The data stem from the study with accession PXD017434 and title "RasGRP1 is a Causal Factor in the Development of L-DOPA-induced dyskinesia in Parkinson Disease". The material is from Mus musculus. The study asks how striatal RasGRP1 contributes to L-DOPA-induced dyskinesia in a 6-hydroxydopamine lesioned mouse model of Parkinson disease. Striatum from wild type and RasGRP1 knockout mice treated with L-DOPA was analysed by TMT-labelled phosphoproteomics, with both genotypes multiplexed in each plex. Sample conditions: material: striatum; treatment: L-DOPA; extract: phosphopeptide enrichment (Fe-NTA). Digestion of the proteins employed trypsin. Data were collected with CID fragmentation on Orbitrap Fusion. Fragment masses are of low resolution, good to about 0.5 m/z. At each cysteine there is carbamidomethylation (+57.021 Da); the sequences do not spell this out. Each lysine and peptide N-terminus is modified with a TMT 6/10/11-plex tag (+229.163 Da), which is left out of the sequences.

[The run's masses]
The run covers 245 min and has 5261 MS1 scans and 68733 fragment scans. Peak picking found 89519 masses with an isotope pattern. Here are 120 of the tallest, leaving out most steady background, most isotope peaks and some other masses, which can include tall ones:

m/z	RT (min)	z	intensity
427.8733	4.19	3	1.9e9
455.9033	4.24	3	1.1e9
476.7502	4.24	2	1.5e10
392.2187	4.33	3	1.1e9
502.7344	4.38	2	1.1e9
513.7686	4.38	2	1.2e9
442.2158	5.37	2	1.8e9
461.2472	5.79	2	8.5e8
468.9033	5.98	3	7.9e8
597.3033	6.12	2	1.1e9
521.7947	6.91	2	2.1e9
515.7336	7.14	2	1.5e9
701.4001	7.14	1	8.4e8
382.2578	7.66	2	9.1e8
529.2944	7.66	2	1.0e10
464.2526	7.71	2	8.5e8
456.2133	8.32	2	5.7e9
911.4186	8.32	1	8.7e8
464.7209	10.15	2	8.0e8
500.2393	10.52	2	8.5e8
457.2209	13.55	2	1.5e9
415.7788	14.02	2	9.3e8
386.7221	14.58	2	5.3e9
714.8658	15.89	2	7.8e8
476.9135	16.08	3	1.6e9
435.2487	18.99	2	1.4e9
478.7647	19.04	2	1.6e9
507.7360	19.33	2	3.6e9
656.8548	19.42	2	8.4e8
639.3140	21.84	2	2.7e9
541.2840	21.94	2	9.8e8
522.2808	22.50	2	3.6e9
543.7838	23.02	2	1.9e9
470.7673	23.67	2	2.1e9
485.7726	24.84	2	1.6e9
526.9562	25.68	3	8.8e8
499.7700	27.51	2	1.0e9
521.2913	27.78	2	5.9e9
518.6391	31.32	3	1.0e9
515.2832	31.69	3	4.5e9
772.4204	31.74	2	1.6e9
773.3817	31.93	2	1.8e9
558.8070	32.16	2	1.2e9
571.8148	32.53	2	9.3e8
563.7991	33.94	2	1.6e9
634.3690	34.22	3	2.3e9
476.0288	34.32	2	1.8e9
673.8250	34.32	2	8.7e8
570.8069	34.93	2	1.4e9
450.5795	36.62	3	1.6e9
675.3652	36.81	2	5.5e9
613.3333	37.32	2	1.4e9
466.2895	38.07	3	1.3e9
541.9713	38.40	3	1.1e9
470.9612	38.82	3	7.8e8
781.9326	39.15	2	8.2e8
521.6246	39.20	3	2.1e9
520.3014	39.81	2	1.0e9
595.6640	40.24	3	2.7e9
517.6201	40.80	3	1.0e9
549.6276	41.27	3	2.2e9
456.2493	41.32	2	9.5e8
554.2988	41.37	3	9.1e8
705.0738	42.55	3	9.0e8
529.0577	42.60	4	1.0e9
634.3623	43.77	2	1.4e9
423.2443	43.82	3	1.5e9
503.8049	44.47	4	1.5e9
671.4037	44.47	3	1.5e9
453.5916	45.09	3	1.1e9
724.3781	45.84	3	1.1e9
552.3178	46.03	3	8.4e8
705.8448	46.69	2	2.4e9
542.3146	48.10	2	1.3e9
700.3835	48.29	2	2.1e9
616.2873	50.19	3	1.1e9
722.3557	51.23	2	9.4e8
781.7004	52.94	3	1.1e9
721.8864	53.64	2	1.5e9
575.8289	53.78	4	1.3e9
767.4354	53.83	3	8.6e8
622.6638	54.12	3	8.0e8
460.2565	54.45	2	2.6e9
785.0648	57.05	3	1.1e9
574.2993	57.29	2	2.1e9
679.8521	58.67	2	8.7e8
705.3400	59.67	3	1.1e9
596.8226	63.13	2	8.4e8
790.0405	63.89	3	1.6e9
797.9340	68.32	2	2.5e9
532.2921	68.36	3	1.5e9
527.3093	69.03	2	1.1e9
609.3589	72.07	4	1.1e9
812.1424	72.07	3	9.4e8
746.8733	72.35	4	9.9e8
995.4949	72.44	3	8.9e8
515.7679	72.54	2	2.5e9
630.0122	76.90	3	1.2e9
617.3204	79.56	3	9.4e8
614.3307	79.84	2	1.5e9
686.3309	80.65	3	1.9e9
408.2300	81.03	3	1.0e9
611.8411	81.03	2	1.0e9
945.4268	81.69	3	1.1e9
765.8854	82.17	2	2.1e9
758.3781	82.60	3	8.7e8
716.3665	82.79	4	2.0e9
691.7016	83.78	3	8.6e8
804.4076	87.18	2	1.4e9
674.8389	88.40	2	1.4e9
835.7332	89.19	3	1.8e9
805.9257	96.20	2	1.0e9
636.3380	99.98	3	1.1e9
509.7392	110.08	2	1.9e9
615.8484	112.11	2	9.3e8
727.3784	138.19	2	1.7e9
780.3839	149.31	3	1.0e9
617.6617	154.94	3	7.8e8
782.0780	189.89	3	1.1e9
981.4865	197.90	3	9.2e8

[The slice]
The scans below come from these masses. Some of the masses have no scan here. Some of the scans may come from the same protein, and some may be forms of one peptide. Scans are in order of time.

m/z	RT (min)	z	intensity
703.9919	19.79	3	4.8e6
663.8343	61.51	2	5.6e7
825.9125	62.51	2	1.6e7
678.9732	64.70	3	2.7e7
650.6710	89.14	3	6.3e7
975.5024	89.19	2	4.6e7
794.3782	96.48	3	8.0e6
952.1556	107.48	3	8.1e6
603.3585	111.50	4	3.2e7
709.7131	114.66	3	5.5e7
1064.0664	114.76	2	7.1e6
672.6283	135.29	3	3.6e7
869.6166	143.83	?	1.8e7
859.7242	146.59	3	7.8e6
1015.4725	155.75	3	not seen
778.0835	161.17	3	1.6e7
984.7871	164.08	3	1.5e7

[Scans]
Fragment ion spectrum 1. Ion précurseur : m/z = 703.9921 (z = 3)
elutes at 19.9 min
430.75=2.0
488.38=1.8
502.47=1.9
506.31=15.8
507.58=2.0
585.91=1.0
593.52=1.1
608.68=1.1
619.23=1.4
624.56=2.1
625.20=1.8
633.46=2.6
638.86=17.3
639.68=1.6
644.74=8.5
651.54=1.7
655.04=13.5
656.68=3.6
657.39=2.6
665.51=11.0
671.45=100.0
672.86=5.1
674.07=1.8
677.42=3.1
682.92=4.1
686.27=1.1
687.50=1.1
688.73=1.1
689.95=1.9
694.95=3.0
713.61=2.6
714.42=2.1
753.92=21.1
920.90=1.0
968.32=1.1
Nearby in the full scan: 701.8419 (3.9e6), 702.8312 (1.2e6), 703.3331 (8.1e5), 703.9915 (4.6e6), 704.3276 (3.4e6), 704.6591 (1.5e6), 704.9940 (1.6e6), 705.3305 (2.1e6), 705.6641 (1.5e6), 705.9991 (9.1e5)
Assigned peaks:
506.31: y4
753.92: b11-98^2 or y11-18^2
671.45: precursor-98^3
Interpretation: STPATCRS(ph)PRT(ph)PPHR
Conf.: low
Close rivals: ST(ph)PATCRSPRT(ph)PPHR [very low]; S(ph)TPATCRSPRT(ph)PPHR [very low]; STPAT(ph)CRSPRT(ph)PPHR [very low]
Too few site-determining ions to place the modification firmly.

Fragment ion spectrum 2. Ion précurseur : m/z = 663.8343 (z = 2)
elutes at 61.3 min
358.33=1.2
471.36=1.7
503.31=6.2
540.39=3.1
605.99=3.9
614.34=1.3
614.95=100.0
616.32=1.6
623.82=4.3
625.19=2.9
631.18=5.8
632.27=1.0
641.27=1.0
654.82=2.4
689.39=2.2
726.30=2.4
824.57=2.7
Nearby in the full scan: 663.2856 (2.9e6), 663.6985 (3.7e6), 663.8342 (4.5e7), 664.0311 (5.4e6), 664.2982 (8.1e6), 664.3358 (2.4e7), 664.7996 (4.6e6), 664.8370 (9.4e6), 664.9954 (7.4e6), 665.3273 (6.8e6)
Assigned peaks:
503.31: y5
689.39: y7
471.36: b2
824.57: b5
540.39: b3-98
726.30: b5-98
614.95: precursor-98^2
654.82: precursor-18^2
Interpretation: QLS(ph)ADAAVSR
Conf.: high
Close rivals: nothing close

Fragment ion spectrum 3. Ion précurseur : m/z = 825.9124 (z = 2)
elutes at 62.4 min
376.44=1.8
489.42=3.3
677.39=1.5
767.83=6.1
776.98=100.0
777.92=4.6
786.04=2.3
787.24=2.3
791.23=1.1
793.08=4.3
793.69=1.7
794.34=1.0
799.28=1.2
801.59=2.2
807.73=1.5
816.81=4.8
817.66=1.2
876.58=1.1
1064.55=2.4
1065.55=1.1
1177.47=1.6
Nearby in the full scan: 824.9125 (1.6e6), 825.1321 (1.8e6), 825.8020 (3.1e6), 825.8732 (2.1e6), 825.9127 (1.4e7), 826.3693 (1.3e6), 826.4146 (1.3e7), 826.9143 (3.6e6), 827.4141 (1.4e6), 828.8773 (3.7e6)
Assigned peaks:
376.44: y1
489.42: y2
876.58: y7-98
1064.55: b9-98
776.98: precursor-98^2
816.81: precursor-18^2
1065.55: b9-98 iso1
Interpretation: TCSVS(ph)SSGSIK
Conf.: low
Close rivals: TCSVSS(ph)SGSIK [very low]; TCSVSSS(ph)GSIK [very low]; TCSVSSSGS(ph)IK [very low]
Too few site-determining ions to place the modification firmly.

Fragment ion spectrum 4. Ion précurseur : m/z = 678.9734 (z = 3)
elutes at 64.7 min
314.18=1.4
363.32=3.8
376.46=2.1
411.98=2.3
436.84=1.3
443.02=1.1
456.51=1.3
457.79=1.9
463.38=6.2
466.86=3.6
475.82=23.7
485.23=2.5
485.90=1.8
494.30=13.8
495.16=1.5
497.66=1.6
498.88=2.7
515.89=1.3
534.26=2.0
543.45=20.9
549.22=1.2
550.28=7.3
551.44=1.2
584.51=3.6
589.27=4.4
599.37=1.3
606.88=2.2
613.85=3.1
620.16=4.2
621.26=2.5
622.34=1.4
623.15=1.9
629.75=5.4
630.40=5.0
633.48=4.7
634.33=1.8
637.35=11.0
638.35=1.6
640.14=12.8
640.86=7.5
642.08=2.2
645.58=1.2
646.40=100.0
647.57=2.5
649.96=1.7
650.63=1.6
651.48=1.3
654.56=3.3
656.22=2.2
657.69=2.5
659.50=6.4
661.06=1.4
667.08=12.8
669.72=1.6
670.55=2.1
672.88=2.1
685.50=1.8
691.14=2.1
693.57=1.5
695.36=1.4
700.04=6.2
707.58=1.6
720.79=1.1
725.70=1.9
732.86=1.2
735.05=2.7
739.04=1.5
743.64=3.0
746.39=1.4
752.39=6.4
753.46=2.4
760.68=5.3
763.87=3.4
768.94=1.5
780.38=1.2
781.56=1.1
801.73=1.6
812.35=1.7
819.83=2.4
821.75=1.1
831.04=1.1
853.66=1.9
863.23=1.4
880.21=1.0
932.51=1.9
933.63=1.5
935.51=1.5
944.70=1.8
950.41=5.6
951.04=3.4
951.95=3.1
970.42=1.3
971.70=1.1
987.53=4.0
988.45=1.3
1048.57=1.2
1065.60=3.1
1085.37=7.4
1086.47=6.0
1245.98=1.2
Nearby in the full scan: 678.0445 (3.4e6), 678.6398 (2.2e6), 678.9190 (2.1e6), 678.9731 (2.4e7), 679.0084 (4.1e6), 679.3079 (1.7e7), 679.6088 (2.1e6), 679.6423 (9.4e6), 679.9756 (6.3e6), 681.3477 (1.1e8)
Assigned peaks:
463.38: y2
550.28: y3
637.35: y4
752.39: y5
950.41: y7
475.82: y7^2
1065.60: y8
606.88: y9^2
819.83: y13^2
1085.37: b7
543.45: b7^2
363.32: b5-98^2
494.30: b7-98^2
646.40: precursor-98^3
551.44: y3 iso1
638.35: y4 iso1
753.46: y5 iso1
1086.47: b7 iso1
Interpretation: S(ph)SSHDFDPTDSSSK
Conf.: moderate
Close rivals: SSS(ph)HDFDPTDSSSK [very low]; SS(ph)SHDFDPTDSSSK [very low]
Too few site-determining ions to place the modification firmly.

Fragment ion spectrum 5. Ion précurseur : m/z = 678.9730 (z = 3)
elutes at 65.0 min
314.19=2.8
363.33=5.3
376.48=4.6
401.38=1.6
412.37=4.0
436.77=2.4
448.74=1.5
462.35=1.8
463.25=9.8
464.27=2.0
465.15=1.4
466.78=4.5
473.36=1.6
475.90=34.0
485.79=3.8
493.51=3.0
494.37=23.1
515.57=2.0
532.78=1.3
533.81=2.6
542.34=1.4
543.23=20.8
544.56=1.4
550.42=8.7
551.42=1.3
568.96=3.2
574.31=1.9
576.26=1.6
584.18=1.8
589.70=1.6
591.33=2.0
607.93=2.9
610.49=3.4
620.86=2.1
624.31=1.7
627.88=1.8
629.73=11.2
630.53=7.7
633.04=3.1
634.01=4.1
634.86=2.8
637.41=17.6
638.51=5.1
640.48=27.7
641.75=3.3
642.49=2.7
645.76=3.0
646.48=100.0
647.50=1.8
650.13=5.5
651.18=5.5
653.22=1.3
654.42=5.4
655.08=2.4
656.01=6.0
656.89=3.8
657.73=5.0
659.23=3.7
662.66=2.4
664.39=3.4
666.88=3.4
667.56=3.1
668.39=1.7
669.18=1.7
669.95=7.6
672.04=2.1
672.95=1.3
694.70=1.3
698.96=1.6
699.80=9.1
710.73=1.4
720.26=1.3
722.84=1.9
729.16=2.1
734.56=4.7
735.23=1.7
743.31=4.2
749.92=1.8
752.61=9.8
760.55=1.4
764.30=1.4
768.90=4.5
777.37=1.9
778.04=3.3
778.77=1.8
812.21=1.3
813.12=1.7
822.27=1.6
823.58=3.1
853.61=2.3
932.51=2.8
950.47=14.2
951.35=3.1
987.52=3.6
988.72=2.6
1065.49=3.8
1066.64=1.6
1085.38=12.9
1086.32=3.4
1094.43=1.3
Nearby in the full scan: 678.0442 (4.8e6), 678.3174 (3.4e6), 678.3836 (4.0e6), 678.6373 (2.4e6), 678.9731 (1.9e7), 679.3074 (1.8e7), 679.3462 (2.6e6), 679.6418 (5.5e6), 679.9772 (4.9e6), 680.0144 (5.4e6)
Assigned peaks:
463.25: y2
550.42: y3
637.41: y4
752.61: y5
853.61: y6
950.47: y7
475.90: y7^2
1065.49: y8
664.39: y10^2
1085.38: b7
642.49: b9^2
699.80: b10^2
610.49: b4-98
363.33: b5-98^2
436.77: b6-98^2
987.52: b7-98
494.37: b7-98^2
543.23: b7^2 or a3
646.48: precursor-98^3
464.27: y2 iso1
551.42: y3 iso1
638.51: y4 iso1
951.35: y7 iso1
1066.64: y8 iso1
1086.32: b7 iso1
Interpretation: S(ph)SSHDFDPTDSSSK
Conf.: low
Close rivals: SS(ph)SHDFDPTDSSSK [very low]; SSS(ph)HDFDPTDSSSK [very low]
Too few site-determining ions to place the modification firmly.

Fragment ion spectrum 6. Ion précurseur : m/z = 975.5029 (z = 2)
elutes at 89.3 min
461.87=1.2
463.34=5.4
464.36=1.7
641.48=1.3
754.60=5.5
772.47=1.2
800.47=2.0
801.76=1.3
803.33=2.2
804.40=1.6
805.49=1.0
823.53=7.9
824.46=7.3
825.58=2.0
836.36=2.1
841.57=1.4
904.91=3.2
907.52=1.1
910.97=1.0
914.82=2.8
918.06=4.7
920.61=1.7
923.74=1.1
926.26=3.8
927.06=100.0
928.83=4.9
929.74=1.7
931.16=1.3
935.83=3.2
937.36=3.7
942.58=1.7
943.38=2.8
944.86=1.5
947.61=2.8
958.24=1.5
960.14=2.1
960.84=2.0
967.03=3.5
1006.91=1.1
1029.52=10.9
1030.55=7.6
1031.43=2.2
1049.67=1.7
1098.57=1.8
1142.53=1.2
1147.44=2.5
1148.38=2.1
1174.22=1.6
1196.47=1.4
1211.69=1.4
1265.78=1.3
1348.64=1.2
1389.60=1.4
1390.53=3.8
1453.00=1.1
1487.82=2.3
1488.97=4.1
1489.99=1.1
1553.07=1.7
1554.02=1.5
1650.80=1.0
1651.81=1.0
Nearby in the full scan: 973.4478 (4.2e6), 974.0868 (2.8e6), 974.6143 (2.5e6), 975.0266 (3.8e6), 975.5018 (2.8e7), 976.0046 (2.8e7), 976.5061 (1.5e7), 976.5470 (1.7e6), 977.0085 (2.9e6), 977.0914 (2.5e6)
Assigned peaks:
463.34: y2
803.33: y5
1029.52: y7
754.60: b6
1147.44: b9
1487.82: b12
1098.57: y8-98
1211.69: y9-98
823.53: b7-98
920.61: b8-98
1049.67: b9-98
464.36: y2 iso1
1030.55: y7 iso1
1148.38: b9 iso1
Interpretation: APTAALS(ph)PEPQDSK
Conf.: very high
Close rivals: nothing close

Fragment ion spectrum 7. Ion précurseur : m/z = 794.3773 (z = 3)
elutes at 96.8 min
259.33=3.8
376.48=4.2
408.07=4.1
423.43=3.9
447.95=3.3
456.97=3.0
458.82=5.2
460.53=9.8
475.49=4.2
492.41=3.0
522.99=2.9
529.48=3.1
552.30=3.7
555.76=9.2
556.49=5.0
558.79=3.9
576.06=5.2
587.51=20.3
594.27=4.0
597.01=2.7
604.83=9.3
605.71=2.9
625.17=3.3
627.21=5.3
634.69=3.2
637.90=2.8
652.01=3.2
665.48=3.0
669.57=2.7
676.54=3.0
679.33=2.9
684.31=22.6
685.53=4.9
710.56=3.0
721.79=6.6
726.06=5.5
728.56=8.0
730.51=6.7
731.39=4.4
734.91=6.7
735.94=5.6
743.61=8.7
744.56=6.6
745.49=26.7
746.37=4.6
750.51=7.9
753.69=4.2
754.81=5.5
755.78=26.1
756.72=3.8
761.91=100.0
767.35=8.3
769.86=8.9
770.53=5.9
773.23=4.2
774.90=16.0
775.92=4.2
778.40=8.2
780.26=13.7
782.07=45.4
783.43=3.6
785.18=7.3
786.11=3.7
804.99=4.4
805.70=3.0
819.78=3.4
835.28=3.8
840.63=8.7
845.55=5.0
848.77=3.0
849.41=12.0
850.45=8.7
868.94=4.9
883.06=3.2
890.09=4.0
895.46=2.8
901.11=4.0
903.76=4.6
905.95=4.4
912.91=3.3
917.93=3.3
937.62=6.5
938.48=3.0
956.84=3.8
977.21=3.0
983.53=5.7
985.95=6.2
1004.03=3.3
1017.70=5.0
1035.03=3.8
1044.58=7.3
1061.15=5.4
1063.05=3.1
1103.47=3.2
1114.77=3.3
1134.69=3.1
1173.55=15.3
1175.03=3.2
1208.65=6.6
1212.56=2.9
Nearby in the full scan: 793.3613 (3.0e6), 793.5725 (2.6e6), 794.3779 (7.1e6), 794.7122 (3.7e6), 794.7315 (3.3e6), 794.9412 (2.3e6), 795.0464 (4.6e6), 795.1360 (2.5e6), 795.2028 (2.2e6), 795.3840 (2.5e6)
Assigned peaks:
460.53: y4
684.31: y6
783.43: y7
983.53: y9
1208.65: y11
604.83: y11^2
730.51: b5
845.55: b6
1173.55: b9
587.51: b9^2
743.61: b12^2
849.41: b14^2
840.63: b14-18^2
761.91: precursor-98^3
Interpretation: SEGVQDAQEPQSLVGS(ph)PSTR
Conf.: high
Close rivals: SEGVQDAQEPQSLVGSPS(ph)TR [very low]
Too few site-determining ions to place the modification firmly.

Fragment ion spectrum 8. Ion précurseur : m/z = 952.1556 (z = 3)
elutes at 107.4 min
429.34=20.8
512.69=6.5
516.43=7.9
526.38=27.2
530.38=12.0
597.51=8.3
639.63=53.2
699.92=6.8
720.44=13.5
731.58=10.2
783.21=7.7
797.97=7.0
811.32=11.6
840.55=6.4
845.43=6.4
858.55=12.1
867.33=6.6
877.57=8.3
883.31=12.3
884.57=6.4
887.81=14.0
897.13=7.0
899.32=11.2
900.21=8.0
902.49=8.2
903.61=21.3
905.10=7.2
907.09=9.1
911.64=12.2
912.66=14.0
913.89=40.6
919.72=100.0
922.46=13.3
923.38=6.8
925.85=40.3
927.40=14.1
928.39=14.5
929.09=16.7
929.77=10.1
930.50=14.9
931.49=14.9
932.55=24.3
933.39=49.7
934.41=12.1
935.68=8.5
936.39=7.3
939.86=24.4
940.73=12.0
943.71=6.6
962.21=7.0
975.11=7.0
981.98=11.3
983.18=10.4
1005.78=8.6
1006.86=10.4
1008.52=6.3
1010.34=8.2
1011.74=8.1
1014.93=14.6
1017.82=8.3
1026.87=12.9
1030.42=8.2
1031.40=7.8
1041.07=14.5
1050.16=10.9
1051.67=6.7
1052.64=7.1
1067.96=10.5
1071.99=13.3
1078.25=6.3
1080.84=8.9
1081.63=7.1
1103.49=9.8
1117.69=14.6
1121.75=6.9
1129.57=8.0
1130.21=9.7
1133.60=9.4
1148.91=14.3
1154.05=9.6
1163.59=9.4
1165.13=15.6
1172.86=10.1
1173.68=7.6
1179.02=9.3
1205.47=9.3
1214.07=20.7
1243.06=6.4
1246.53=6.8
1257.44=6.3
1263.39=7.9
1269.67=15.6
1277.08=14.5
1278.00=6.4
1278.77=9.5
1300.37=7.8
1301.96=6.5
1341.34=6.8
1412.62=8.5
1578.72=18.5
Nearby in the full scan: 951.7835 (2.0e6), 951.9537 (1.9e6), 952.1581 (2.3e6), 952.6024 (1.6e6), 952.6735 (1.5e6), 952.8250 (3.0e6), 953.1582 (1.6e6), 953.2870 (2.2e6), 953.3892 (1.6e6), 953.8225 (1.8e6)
Assigned peaks:
530.38: y4
867.33: y7
1246.53: y10
902.49: y15^2
1129.57: y17^2
1165.13: y18^2
1214.07: y19^2
429.34: b2
526.38: b3
597.51: b4
1051.67: b6
1148.91: b7
639.63: b8^2
731.58: b10^2
932.55: y8-98
1030.42: y8 or b15^2
1080.84: y17-98^2 or y16^2
919.72: precursor-98^3
Interpretation: AQPAPKPEPSFSEYAS(ph)VQVQR
Conf.: high
Close rivals: nothing close

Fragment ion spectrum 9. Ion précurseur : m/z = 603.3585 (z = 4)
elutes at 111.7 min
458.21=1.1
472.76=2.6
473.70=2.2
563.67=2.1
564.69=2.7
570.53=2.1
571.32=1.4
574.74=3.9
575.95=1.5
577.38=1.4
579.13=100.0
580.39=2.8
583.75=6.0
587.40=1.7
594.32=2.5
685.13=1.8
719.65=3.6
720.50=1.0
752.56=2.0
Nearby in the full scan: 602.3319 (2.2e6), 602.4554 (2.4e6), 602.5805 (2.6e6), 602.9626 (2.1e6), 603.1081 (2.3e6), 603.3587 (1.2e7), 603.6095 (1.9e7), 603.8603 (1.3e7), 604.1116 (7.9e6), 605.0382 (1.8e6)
Assigned peaks:
579.13: precursor-98^4
Interpretation: LDKELS(ph)IEKPNK
Conf.: moderate
Close rivals: nothing close

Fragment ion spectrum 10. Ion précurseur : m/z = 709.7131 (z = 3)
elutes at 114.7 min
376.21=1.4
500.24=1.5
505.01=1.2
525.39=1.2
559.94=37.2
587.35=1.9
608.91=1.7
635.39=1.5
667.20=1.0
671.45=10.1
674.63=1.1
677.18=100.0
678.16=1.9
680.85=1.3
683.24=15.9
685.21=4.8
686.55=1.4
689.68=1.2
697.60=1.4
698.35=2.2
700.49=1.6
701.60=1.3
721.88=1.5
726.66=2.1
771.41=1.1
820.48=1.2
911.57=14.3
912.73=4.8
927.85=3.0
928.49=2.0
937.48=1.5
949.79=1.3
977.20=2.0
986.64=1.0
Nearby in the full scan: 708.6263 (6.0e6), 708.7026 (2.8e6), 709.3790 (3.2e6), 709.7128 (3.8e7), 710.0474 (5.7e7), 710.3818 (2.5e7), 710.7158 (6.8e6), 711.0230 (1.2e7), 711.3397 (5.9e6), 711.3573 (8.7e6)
Assigned peaks:
911.57: y8
683.24: y6-18
698.35: y11-98^2
559.94: b6-98^2
927.85: b13-98^2
677.18: precursor-98^3
912.73: y8 iso1
Interpretation: YIEKGS(ph)PLNSPLDR
Conf.: very high
Close rivals: nothing close

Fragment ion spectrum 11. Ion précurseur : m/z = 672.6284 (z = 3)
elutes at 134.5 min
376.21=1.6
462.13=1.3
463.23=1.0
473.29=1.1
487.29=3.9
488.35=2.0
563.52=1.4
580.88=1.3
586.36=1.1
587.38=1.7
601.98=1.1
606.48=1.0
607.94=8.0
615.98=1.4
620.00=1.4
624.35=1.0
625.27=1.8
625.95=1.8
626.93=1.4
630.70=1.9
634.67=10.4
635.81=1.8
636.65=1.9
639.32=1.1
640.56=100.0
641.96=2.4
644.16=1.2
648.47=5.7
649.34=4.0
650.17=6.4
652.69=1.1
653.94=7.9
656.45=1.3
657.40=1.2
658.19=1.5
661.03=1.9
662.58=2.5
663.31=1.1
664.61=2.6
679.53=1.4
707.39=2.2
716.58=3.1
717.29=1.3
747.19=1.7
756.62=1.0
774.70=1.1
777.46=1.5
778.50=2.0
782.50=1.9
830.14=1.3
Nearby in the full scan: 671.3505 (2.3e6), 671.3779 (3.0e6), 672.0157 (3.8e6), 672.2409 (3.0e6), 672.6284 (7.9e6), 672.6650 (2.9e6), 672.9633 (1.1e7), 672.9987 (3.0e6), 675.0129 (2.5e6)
Assigned peaks:
650.17: y11^2
648.47: y6-98
778.50: b12-98^2
Interpretation: SRIMGLSES(ph)SS(ph)ETSR
Conf.: very low
Close rivals: SRIMGLS(ph)ESSS(ph)ETSR [very low]; SRIMGLSES(ph)SSETS(ph)R [very low]; SRIMGLS(ph)ESSSETS(ph)R [very low]
Too few site-determining ions to place the modification firmly.

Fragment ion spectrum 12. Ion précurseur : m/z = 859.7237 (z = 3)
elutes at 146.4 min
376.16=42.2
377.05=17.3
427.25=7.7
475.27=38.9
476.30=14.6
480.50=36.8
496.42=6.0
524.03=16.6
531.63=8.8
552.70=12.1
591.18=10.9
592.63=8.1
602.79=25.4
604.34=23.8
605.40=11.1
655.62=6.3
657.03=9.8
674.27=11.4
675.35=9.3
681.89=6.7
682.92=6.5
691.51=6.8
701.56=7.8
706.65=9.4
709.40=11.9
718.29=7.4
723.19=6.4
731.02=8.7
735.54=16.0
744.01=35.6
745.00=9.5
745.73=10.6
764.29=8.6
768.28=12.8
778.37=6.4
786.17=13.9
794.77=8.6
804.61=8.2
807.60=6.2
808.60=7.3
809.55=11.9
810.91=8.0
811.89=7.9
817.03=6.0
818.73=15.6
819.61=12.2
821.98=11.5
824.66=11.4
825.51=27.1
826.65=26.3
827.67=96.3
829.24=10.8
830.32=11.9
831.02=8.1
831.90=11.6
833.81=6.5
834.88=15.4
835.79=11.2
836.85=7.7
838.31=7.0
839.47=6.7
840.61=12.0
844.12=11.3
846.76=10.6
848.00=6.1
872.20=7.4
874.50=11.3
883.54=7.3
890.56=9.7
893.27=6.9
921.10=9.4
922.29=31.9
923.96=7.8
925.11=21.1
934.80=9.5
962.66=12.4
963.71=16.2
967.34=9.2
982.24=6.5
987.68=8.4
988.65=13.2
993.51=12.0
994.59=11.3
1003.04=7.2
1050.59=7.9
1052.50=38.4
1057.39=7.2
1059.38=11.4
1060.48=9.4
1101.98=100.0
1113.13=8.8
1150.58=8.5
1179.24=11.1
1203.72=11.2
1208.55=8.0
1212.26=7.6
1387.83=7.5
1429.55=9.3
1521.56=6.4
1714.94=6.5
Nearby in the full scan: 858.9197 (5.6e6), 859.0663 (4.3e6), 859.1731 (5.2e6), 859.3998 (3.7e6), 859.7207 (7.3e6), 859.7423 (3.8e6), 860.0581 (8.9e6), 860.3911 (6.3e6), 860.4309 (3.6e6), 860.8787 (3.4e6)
Assigned peaks:
376.16: y1
475.27: y2
604.34: y3
735.54: y4
993.51: y6
794.77: y11^2
1059.38: y16^2
674.27: b4
874.50: b6
922.29: b14^2
987.68: b15^2
718.29: y4-17
1050.59: y16-18^2
808.60: b13-98^2
1003.04: b16-98^2
476.30: y2 iso1
605.40: y3 iso1
Interpretation: ETDVAEDDVDS(ph)VEEMEVK
Conf.: very high
Close rivals: nothing close

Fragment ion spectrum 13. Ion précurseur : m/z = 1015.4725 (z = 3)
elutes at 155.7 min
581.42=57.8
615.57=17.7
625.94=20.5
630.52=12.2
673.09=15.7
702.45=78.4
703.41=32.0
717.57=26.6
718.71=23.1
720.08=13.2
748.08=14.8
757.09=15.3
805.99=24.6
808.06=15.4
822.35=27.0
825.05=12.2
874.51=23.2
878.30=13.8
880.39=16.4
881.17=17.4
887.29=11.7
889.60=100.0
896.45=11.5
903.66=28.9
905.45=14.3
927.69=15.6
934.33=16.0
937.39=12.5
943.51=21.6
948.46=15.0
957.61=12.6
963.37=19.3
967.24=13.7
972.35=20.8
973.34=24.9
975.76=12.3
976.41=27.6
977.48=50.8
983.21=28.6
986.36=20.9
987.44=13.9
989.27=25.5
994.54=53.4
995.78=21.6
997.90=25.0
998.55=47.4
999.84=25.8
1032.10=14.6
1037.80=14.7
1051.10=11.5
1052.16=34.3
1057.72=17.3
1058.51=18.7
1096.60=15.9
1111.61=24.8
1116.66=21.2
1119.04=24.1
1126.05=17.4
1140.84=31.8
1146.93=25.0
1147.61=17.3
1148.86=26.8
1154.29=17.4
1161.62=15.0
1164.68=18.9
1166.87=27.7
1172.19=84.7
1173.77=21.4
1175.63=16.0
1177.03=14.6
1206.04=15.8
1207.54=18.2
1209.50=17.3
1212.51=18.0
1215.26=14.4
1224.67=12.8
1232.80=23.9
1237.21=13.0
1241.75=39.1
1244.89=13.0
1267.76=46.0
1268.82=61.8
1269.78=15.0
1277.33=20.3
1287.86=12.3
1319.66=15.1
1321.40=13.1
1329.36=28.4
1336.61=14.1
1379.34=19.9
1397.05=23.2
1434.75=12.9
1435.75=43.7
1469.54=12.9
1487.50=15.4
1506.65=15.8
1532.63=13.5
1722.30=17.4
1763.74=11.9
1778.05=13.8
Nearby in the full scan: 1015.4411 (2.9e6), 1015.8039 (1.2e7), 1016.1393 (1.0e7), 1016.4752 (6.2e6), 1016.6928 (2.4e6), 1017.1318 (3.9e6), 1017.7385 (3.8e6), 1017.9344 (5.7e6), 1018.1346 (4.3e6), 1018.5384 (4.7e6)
Assigned peaks:
581.42: y5
822.35: y8
889.60: y17^2
994.54: y19^2
1172.19: y24^2
702.45: b5
943.51: b8
1057.72: b10
1267.76: b12
1140.84: b22^2
1232.80: b24^2
937.39: y9 or b18^2
1435.75: b28^2 or b14
983.21: precursor-98^3
703.41: b5 iso1
Interpretation: GGPFNPGSGGPLPASS(ph)PSSFDGPSPPDPR
Conf.: very low
Close rivals: GGPFNPGSGGPLPASSPSS(ph)FDGPSPPDPR [very low]; GGPFNPGSGGPLPASSPS(ph)SFDGPSPPDPR [very low]
Too few site-determining ions to place the modification firmly.

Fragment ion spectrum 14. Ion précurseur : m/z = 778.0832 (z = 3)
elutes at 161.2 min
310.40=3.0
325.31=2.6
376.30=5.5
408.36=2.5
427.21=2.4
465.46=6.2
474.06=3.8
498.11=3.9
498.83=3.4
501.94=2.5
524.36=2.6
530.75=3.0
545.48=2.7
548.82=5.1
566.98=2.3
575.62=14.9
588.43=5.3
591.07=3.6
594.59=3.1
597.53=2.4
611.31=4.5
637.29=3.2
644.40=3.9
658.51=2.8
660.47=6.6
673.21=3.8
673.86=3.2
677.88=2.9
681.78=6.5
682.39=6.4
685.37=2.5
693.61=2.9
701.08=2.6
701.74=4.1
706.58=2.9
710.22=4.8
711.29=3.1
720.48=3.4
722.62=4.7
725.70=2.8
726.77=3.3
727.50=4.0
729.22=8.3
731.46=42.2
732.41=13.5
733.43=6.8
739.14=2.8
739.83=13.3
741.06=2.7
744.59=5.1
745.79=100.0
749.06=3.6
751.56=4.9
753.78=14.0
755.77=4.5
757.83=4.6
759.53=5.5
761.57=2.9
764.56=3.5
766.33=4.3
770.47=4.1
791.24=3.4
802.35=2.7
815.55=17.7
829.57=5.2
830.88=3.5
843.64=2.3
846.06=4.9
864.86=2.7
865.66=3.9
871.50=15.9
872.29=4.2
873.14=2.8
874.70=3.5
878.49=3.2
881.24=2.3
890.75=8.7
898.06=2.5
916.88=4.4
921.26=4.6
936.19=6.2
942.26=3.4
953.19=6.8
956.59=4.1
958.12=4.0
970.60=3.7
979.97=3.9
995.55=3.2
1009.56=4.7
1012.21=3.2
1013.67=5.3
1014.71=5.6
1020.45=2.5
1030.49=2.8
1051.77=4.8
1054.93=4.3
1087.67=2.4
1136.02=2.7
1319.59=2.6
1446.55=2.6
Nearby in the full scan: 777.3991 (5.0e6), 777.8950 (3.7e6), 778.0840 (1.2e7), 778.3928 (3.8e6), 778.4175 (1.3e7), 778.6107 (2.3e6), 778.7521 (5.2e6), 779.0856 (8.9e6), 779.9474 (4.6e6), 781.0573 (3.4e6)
Assigned peaks:
376.30: y1
815.55: y6
1013.67: y8
575.62: y9^2
731.46: y12^2
871.50: b5
970.60: b6
1319.59: b9
658.51: b4-98
745.79: precursor-98^3
Interpretation: VFS(ph)LDVPDHPTPTGLAK
Conf.: very high
Close rivals: nothing close

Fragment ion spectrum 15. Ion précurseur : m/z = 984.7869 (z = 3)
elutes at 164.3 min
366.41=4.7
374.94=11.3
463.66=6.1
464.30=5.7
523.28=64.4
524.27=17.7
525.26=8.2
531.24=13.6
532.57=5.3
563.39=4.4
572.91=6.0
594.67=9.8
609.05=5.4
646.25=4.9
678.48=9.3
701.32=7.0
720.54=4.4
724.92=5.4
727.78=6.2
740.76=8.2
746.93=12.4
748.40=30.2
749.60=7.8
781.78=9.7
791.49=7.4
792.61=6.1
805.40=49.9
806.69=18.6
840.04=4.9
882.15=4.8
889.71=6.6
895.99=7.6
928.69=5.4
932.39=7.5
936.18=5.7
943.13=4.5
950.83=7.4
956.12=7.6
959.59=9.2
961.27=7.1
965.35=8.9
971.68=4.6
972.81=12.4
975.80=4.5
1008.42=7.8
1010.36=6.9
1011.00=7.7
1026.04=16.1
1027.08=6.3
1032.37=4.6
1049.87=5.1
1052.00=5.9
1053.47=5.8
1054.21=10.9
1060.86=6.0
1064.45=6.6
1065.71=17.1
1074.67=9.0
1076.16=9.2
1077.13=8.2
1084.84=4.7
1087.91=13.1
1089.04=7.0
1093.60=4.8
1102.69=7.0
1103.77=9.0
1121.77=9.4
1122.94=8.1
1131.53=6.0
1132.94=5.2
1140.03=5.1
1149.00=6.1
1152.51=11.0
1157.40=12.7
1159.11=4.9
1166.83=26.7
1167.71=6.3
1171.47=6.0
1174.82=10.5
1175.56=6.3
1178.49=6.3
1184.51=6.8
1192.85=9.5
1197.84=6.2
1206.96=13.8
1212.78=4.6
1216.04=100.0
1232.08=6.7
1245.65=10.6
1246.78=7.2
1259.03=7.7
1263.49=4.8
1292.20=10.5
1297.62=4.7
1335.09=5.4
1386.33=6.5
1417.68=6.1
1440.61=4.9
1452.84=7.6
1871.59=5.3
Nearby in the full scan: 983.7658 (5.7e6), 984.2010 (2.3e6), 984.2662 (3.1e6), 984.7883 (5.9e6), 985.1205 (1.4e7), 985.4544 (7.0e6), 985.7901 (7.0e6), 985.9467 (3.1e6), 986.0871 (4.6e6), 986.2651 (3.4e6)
Assigned peaks:
523.28: y5
748.40: y8
374.94: y8^2
805.40: y9
646.25: y15^2
531.24: b3
678.48: b4
791.49: b5
1245.65: b9
1417.68: b11
1074.67: b19^2
1032.37: y23-98^2
1065.71: b19-18^2
1054.21: b20-98^2
1102.69: b21-98^2
1166.83: b23-98^2
1292.20: b26-98^2
1206.96: b23-18^2 or b23-17^2
524.27: y5 iso1
1246.78: b9 iso1
Interpretation: STLFLS(ph)TDAGDEDGGDSGLGPGAPPGPR
Conf.: moderate
Close rivals: STLFLST(ph)DAGDEDGGDSGLGPGAPPGPR [very low]
Too few site-determining ions to place the modification firmly.

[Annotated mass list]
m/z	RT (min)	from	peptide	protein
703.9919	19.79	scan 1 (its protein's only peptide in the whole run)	STPATCRS(ph)PRT(ph)PPHR (only a guess)	Ubxn2b, if the peptide is right (rests on one peptide)
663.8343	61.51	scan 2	QLS(ph)ADAAVSR	Elfn2
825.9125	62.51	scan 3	TCSVS(ph)SSGSIK (site uncertain)	Elfn2
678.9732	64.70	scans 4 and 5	S(ph)SSHDFDPTDSSSK (site uncertain)	Arhgef12
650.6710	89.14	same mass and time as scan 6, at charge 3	APTAALS(ph)PEPQDSK	Safb (or a close relative)
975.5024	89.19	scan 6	APTAALS(ph)PEPQDSK	Safb (or a close relative)
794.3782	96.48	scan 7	SEGVQDAQEPQSLVGS(ph)PSTR (site uncertain)	Arhgef12
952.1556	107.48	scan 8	AQPAPKPEPSFSEYAS(ph)VQVQR	Sirpa
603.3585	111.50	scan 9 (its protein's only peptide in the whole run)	LDKELS(ph)IEKPNK (uncertain)	Map4 (or a close relative), if the peptide is right (rests on one peptide)
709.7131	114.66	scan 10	YIEKGS(ph)PLNSPLDR	Elfn2
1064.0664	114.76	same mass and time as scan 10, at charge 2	YIEKGS(ph)PLNSPLDR	Elfn2
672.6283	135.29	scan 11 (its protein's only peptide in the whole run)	SRIMGLSES(ph)SS(ph)ETSR (only a guess)	Scn9a, if the peptide is right (rests on one peptide)
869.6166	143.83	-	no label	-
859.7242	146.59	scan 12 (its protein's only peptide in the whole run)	ETDVAEDDVDS(ph)VEEMEVK	Tsr2 (rests on one peptide)
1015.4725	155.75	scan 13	GGPFNPGSGGPLPASS(ph)PSSFDGPSPPDPR (only a guess)	Shank1, if the peptide is right
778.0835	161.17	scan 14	VFS(ph)LDVPDHPTPTGLAK	Elfn2
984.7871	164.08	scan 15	STLFLS(ph)TDAGDEDGGDSGLGPGAPPGPR (site uncertain)	Shank1

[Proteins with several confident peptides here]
- Scans 2, 3, 10 and 14: 4 peptides of Protein phosphatase 1 regulatory subunit 29 (Elfn2, Q68FM6). These scans cover residues 620-629, 631-641, 645-661 and 666-679 of its 823 residues.
- Scans 4, 5 and 7: 2 peptides of Rho guanine nucleotide exchange factor 12 (Arhgef12, F8VQN6). These scans cover residues 39-52 and 327-346 of its 1544 residues.